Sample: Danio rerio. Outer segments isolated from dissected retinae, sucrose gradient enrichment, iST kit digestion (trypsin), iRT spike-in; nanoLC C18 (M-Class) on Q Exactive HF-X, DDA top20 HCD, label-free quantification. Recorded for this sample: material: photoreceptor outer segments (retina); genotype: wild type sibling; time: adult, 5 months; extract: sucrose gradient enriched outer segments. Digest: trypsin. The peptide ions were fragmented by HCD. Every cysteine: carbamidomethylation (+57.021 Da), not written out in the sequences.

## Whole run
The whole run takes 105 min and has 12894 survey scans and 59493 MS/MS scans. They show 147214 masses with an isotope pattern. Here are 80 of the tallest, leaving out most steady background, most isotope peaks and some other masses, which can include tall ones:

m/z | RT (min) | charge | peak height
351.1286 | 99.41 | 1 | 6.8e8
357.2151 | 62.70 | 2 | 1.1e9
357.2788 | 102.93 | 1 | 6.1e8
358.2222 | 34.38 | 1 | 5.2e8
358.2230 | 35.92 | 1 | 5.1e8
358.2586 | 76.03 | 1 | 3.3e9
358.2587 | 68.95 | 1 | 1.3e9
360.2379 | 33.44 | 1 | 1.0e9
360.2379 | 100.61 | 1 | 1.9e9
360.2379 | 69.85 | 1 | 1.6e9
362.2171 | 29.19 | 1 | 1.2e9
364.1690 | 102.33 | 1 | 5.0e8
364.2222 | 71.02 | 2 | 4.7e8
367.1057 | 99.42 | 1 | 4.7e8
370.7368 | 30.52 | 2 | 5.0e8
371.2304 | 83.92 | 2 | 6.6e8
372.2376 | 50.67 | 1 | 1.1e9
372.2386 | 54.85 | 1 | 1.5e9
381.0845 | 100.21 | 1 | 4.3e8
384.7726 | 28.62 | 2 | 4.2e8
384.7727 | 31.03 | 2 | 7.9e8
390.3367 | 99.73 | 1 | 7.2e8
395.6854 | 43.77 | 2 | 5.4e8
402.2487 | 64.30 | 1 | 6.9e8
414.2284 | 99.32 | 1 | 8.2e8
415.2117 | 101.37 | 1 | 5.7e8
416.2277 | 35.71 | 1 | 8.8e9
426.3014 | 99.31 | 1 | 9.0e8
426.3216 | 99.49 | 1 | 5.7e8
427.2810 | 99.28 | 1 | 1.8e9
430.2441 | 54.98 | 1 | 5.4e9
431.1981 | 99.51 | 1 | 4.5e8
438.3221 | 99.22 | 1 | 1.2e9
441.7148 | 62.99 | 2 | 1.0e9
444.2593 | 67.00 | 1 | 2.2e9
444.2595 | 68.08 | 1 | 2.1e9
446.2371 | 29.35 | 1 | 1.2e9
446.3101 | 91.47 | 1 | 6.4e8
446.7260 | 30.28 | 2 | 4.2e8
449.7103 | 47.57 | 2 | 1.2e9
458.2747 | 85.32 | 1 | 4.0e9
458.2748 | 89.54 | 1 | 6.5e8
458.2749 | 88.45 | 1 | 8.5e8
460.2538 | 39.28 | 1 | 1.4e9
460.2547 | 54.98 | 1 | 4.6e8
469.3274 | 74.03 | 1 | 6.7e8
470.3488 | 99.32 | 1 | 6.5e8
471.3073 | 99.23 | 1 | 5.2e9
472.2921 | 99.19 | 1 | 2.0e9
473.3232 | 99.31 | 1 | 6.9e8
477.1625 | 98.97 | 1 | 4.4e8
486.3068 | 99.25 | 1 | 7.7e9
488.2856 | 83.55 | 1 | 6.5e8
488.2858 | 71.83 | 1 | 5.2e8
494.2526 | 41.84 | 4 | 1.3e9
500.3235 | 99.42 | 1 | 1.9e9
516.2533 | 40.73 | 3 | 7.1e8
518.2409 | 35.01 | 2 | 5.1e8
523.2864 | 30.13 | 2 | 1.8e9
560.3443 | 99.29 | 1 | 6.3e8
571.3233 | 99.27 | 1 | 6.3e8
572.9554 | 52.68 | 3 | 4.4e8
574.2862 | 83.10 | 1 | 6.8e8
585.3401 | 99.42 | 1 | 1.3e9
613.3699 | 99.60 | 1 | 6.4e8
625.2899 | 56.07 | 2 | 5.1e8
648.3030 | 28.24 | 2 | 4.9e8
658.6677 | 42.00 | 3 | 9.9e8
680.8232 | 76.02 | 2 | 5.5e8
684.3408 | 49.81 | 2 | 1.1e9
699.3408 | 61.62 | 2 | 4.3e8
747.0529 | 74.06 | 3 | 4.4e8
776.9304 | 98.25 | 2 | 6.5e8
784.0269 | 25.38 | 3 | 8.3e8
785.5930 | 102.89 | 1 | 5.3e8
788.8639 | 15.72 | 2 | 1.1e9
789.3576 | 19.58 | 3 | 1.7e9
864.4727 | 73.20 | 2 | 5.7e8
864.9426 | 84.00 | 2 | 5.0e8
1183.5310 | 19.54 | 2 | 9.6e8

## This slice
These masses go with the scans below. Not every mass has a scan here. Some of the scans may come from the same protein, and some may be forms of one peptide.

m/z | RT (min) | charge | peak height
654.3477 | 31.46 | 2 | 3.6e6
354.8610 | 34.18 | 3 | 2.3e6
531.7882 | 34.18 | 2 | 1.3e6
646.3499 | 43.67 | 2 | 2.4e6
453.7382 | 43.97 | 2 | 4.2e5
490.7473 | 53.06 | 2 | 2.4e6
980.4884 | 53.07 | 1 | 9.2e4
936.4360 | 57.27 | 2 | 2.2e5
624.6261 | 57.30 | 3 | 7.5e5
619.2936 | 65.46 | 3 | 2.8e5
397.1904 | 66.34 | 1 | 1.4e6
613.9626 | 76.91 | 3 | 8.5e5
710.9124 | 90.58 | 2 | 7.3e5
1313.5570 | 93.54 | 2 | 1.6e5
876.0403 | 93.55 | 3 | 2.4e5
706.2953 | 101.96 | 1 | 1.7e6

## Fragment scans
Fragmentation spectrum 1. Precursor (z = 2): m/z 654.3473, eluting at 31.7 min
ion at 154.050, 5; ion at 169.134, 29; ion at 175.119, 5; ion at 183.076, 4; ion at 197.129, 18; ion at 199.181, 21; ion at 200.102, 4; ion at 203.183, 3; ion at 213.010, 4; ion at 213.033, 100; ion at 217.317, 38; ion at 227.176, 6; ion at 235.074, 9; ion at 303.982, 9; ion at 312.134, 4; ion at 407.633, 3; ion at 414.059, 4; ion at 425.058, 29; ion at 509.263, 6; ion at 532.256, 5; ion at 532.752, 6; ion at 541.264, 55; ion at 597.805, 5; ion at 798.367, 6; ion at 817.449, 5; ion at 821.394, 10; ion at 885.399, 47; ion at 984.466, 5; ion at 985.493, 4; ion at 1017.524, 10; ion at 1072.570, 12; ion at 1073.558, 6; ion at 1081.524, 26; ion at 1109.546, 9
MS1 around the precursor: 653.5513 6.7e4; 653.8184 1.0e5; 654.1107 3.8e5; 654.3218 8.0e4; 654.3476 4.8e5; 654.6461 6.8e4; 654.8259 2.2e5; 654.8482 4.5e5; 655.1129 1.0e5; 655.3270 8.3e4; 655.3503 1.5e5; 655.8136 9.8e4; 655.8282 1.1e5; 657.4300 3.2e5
Best candidate: ILPVSSTM(+15.99)SQTK [high]
Source protein: Pyruvate kinase PKM isoform X1 (pkma, A0AC58HSQ6)
Assignments:
* 199.181 = a2
* 227.176 = b2
* 509.263 = y10-CH4SO++
* 532.256 = y10-H2O++
* 532.752 = y10-NH3++
* 541.264 = y10++
* 597.805 = y11++
* 798.367 = y7
* 821.394 = y8-CH4SO
* 885.399 = y8
* 984.466 = y9
* 1017.524 = y10-CH4SO
* 1081.524 = y10

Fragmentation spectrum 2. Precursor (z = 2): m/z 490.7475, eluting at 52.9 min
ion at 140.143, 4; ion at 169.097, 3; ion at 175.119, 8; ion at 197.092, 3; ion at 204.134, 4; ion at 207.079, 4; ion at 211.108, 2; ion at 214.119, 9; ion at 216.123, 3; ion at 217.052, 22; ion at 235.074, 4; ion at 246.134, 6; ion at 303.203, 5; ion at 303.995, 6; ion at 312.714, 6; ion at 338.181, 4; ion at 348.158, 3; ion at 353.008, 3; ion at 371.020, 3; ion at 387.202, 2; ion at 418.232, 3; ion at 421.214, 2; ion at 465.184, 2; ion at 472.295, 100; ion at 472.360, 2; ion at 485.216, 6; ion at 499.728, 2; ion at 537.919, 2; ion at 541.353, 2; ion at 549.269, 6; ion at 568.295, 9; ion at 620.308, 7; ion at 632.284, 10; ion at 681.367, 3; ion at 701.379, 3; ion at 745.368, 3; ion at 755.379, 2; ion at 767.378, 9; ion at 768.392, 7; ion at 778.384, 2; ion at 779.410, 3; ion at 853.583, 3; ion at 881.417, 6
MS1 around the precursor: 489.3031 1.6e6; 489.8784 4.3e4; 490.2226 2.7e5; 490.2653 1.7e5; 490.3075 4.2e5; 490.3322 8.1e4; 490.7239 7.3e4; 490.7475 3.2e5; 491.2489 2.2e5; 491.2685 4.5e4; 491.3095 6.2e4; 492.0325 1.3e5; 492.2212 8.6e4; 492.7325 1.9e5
Best candidate: VNFAMDVGK [very high]
Source protein: Pyruvate kinase PKM isoform X1 (pkma, A0AC58HSQ6)
Assignments:
* 197.092 = b2-NH3
* 204.134 = y2
* 214.119 = b2
* 303.203 = y3
* 418.232 = y4
* 549.269 = y5
* 620.308 = y6
* 767.378 = y7
* 881.417 = y8
Looks chimeric with: M(+15.99)SLFM(+15.99)YR (2+), giving y1 175.119, b2 235.074, y2 338.181, b3 348.158, y3 485.216, y4 632.284, y5 745.368

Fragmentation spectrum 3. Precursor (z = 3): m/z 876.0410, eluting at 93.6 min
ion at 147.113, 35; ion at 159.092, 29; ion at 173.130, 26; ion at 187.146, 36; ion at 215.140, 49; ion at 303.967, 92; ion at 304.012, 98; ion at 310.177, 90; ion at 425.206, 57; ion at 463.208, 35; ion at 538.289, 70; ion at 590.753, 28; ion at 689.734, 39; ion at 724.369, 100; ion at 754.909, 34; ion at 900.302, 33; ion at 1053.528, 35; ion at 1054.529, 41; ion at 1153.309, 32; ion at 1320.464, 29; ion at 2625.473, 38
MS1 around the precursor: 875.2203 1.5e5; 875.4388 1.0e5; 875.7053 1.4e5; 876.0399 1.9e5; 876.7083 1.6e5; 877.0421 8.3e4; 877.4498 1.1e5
Best candidate: VTLDDSFM(+15.99)ENCDEDTLWLDYK isolated at M+1 [high]
Source protein: Pyruvate kinase PKM isoform X1 (pkma, A0AC58HSQ6)
Assignments:
* 147.113 = y1
* 159.092 = imm(W)
* 173.130 = a2
* 187.146 = int. TL-CO
* 215.140 = int. TL
* 310.177 = y2
* 425.206 = y3
* 538.289 = y4
* 724.369 = y5
* 1053.528 = y8
* 1054.529 = y8 M+1

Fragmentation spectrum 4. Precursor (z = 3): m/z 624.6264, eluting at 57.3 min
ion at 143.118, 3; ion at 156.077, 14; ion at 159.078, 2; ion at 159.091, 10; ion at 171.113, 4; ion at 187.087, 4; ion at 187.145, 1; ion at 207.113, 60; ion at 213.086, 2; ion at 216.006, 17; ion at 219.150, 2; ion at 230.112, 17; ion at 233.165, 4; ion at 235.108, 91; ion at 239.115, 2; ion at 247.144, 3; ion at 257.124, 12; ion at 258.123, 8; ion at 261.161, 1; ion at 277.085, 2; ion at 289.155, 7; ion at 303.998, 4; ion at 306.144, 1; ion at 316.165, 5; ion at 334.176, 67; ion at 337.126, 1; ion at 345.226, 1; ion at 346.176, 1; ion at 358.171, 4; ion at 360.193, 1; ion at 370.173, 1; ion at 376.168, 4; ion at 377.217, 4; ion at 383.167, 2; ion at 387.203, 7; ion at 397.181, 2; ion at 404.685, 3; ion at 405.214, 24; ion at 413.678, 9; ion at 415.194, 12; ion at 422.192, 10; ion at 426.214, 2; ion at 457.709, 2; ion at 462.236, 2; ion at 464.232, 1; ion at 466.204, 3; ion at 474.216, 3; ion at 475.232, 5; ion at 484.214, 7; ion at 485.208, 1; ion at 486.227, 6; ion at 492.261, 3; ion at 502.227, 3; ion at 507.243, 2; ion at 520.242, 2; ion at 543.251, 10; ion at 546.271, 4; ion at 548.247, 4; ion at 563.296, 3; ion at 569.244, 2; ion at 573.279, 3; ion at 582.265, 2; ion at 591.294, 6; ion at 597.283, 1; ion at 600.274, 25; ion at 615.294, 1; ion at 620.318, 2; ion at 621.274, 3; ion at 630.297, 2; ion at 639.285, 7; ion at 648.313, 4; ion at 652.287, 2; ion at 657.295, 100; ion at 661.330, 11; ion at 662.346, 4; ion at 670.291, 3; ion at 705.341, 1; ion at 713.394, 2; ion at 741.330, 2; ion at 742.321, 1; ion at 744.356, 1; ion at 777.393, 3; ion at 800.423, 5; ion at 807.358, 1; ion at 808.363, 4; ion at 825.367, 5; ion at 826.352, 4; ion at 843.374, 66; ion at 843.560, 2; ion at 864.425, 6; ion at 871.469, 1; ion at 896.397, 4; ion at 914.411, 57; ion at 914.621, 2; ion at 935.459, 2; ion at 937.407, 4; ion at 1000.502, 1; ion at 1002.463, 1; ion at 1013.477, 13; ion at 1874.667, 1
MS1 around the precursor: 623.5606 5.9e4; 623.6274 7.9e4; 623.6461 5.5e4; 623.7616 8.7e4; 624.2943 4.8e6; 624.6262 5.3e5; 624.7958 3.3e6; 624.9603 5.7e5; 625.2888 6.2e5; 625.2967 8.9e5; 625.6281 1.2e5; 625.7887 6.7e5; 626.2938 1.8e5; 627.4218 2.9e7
Best candidate: RFDEIM(+15.99)EASDGIM(+15.99)VAR [high]
Source protein: Pyruvate kinase PKM isoform X1 (pkma, A0AC58HSQ6)
Assignments:
* 345.226 = y3
* 404.685 = b6++
* 475.232 = y4-NH3
* 492.261 = y4
* 548.247 = b4
* 661.330 = b5
* 713.394 = y7-CH4SO
* 777.393 = y7
* 800.423 = y8-CH4SO
* 808.363 = b6
* 864.425 = y8
* 871.469 = y9-CH4SO
* 935.459 = y9
* 937.407 = b7
* 1000.502 = y10-CH4SO

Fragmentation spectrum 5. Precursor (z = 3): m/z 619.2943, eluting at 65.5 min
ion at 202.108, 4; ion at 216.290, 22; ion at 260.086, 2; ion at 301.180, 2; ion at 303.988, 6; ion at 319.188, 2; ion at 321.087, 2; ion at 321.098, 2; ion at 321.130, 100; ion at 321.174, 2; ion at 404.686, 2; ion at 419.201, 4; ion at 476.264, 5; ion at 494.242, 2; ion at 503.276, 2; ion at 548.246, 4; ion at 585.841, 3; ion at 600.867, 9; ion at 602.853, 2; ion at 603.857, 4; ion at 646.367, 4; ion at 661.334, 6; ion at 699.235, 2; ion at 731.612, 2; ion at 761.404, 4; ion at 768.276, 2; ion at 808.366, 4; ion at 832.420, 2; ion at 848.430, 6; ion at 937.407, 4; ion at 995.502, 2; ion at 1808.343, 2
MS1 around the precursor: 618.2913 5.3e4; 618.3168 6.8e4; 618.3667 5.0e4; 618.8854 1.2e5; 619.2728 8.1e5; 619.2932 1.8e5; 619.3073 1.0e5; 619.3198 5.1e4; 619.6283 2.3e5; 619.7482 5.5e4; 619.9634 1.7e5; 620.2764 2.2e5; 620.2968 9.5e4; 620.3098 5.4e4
Compared with scan 4, the neutral mass is about 16.00 Da lighter. Shared peaks include scan 4's b4, b5, b6, b6++ and b7. Moved by the same mass: that scan's y4 to 476.264, y7 to 761.404, y8 to 848.430.
Best candidate: RFDEIM(+15.99)EASDGIMVAR [very high]
Source protein: Pyruvate kinase PKM isoform X1 (pkma, A0AC58HSQ6)
Assignments:
* 404.686 = b6++
* 419.201 = b3
* 476.264 = y4
* 548.246 = b4
* 646.367 = y6
* 661.334 = b5
* 761.404 = y7
* 808.366 = b6
* 848.430 = y8
* 937.407 = b7

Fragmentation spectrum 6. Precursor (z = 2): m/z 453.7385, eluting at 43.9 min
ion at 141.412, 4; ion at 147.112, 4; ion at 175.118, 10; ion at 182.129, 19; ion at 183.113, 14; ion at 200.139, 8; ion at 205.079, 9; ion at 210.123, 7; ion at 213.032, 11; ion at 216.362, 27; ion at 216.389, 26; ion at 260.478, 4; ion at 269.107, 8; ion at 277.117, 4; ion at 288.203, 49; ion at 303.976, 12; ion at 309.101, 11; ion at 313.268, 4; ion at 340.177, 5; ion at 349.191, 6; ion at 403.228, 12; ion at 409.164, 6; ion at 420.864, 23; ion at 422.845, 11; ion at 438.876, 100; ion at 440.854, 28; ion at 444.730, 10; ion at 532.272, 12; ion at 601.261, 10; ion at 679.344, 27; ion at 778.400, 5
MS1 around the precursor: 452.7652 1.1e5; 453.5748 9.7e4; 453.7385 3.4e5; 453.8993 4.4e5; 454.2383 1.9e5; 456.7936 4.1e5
Best candidate: QVFEDLR [very high]
Source protein: Pyruvate kinase PKM isoform X1 (pkma, A0AC58HSQ6)
Assignments:
* 175.118 = y1
* 200.139 = a2
* 210.123 = b2-H2O
* 288.203 = y2
* 340.177 = y5++
* 403.228 = y3
* 444.730 = p-H2O++
* 532.272 = y4
* 601.261 = b5-H2O
* 679.344 = y5
* 778.400 = y6

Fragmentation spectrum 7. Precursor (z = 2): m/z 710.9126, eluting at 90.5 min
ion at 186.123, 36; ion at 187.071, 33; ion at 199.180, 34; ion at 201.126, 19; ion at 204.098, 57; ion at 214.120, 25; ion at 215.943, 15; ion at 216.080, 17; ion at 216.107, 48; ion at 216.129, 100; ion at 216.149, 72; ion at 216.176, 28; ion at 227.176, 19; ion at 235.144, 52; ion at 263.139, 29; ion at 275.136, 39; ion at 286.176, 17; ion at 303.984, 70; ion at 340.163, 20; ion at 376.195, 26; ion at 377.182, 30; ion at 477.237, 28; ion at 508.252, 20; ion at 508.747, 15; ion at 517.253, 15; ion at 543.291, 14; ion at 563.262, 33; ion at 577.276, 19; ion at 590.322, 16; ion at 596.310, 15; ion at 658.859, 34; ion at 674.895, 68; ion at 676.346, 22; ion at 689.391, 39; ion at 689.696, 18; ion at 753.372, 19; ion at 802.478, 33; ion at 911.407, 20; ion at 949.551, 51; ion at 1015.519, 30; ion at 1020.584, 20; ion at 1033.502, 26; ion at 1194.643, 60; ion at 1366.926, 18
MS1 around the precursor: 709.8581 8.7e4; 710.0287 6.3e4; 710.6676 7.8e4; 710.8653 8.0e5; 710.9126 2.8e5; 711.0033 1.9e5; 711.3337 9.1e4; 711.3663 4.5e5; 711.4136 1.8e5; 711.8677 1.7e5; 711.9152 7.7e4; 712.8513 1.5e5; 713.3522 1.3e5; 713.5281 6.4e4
Best candidate: ILSSAFIVLTGSGR [very high]
Source protein: Pyruvate kinase PKM isoform X1 (pkma, A0AC58HSQ6)
Assignments:
* 199.180 = a2
* 227.176 = b2
* 376.195 = y4
* 477.237 = y5
* 590.322 = y6
* 689.391 = y7
* 802.478 = y8
* 949.551 = y9
* 1020.584 = y10
* 1194.643 = y12

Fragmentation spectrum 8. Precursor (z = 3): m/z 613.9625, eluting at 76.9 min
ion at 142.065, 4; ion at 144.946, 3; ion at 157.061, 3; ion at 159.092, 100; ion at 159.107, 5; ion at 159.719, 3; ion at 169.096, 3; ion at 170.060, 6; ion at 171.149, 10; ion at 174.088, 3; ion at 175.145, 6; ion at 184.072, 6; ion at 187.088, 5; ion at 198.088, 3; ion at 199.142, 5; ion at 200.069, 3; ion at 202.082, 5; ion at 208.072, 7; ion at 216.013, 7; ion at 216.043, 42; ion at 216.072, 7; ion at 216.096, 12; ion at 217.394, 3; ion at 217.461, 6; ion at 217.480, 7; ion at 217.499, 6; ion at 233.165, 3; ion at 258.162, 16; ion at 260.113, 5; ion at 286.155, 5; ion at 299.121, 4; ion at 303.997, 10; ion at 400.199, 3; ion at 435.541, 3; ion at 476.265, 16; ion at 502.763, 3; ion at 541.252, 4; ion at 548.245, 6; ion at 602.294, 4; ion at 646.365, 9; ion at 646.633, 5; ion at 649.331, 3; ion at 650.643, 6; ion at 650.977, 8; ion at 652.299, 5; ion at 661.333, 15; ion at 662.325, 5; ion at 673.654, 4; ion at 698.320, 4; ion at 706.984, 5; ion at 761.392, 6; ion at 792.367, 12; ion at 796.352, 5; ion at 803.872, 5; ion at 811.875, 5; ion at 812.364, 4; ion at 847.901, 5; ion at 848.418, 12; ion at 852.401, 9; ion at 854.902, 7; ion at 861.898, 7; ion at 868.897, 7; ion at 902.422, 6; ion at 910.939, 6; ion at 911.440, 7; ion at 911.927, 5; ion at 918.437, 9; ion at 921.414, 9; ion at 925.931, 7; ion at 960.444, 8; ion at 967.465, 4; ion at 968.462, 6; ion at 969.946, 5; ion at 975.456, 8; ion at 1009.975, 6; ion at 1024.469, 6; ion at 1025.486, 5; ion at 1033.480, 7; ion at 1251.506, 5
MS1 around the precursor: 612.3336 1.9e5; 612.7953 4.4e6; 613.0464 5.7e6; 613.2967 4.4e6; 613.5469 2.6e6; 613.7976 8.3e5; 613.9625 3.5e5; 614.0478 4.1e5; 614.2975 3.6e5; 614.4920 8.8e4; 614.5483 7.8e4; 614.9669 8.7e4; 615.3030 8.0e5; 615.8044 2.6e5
Against scan 5, the neutral mass is about 16.00 Da lighter. The peaks in common include scan 5's b4, b5, y4, y6, y7 and y8. Moved by the same mass: that scan's b6 to 792.367, b7 to 921.414.
Best candidate: RFDEIMEASDGIMVAR [high]
Source protein: Pyruvate kinase PKM isoform X1 (pkma, A0AC58HSQ6)
Assignments:
* 476.265 = y4
* 548.245 = b4
* 646.365 = y6
* 661.333 = b5
* 761.392 = y7
* 792.367 = b6
* 848.418 = y8
* 921.414 = b7

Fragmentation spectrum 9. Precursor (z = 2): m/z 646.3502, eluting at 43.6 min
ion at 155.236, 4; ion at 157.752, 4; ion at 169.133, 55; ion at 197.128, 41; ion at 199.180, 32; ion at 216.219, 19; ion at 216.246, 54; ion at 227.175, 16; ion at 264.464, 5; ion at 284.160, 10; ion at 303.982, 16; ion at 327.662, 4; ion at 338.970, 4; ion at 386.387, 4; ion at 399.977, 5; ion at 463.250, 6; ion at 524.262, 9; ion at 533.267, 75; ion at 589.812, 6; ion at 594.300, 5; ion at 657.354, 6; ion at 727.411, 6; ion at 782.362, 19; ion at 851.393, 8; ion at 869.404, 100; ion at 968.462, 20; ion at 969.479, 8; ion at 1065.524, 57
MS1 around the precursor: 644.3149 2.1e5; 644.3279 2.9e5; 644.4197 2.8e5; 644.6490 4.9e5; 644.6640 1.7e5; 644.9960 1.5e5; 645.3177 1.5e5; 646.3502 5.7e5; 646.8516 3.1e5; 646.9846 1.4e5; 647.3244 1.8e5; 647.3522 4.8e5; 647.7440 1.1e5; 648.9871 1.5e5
Relative to scan 1, the neutral mass is about 15.99 Da lighter. The peaks in common include scan 1's b2. Moved by the same mass, divided by the ion's charge: that scan's y7 to 782.362, y8 to 869.404, y9 to 968.462, y10 to 1065.524, y10++ to 533.267.
Best candidate: ILPVSSTMSQTK [very high]
Source protein: Pyruvate kinase PKM isoform X1 (pkma, A0AC58HSQ6)
Assignments:
* 169.133 = int. PV-CO
* 197.128 = int. PV
* 199.180 = a2
* 227.175 = b2
* 284.160 = int. PVS
* 463.250 = y4
* 524.262 = y10-H2O++
* 533.267 = y10++
* 589.812 = y11++
* 594.300 = y5
* 782.362 = y7
* 851.393 = y8-H2O
* 869.404 = y8
* 968.462 = y9
* 1065.524 = y10

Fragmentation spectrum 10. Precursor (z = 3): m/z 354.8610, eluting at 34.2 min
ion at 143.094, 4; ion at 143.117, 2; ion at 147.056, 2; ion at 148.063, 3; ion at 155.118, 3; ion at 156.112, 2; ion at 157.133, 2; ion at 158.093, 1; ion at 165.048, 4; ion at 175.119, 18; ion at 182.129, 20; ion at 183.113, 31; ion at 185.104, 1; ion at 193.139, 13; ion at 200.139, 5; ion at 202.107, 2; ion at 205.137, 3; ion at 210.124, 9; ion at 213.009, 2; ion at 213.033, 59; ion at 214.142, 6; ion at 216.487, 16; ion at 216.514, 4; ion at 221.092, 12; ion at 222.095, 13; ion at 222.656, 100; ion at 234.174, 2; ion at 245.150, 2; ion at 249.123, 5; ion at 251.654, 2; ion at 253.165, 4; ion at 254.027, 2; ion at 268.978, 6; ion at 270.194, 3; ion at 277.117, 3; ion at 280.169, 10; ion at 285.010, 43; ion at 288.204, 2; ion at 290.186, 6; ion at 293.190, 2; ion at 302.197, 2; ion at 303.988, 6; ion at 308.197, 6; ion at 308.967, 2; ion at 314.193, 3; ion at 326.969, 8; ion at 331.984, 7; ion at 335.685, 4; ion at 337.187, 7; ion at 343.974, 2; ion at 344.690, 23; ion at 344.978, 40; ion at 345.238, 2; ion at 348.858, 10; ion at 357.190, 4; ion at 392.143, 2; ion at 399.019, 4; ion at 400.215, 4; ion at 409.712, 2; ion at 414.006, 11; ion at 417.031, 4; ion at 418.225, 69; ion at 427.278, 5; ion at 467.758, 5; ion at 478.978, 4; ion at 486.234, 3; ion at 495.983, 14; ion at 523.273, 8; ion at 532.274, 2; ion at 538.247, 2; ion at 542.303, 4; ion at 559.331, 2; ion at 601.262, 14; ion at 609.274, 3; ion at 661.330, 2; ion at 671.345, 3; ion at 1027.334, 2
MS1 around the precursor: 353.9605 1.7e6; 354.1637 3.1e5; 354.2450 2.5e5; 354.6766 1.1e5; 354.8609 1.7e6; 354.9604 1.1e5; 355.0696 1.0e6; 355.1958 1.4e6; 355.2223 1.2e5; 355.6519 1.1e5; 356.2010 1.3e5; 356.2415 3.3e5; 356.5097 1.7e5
Compared with scan 6, this peptide measures about 156.10 Da heavier. Recurring here: that scan's y1. Shifted by that mass, divided by the ion's charge: that scan's y3 to 559.331 (y4 here), y5++ to 418.225 (y6++ here).
Best candidate: QVFEDLRR [very high]
Source protein: Pyruvate kinase PKM isoform X1 (pkma, A0AC58HSQ6)
Assignments:
* 158.093 = y1-NH3
* 175.119 = y1
* 200.139 = a2
* 210.124 = b2-H2O
* 214.142 = y3-NH3++
* 222.656 = y3++
* 249.123 = int. FE-CO
* 270.194 = int. LR
* 277.117 = int. FE
* 280.169 = y4++
* 314.193 = y2-NH3
* 335.685 = y5-H2O++
* 344.690 = y5++
* 348.858 = p-H2O+++
* 357.190 = b3-H2O
* 392.143 = int. FED
* 409.712 = y6-NH3++
* 418.225 = y6++
* 427.278 = y3-NH3
* 467.758 = y7++
* 486.234 = b4-H2O
* 542.303 = y4-NH3
* 559.331 = y4
* 601.262 = b5-H2O
* 671.345 = y5-NH3

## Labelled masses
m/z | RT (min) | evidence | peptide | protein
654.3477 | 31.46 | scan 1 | ILPVSSTM(+15.99)SQTK | pkma
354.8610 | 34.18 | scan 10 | QVFEDLRR | pkma
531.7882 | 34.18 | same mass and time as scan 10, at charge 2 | QVFEDLRR | pkma
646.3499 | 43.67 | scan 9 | ILPVSSTMSQTK | pkma
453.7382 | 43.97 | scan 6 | QVFEDLR | pkma
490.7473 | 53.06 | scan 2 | VNFAMDVGK | pkma
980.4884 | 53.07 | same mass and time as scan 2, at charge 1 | VNFAMDVGK | pkma
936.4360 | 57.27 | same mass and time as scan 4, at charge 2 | RFDEIM(+15.99)EASDGIM(+15.99)VAR | pkma
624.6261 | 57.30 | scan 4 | RFDEIM(+15.99)EASDGIM(+15.99)VAR | pkma
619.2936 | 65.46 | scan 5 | RFDEIM(+15.99)EASDGIMVAR | pkma
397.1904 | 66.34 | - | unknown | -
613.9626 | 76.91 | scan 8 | RFDEIMEASDGIMVAR | pkma
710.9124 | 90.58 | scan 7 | ILSSAFIVLTGSGR | pkma
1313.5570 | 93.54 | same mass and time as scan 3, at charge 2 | VTLDDSFM(+15.99)ENCDEDTLWLDYK isolated at M+1 | pkma
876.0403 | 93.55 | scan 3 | VTLDDSFM(+15.99)ENCDEDTLWLDYK isolated at M+1 | pkma
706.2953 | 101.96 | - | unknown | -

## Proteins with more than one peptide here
- Scans 1, 2, 3, 4, 5, 6, 7, 8, 9 and 10: 7 peptides of Pyruvate kinase PKM isoform X1 (pkma, A0AC58HSQ6). These scans cover residues 17-28, 166-186, 303-318, 417-424, 447-460 and 514-522 of its 555 residues.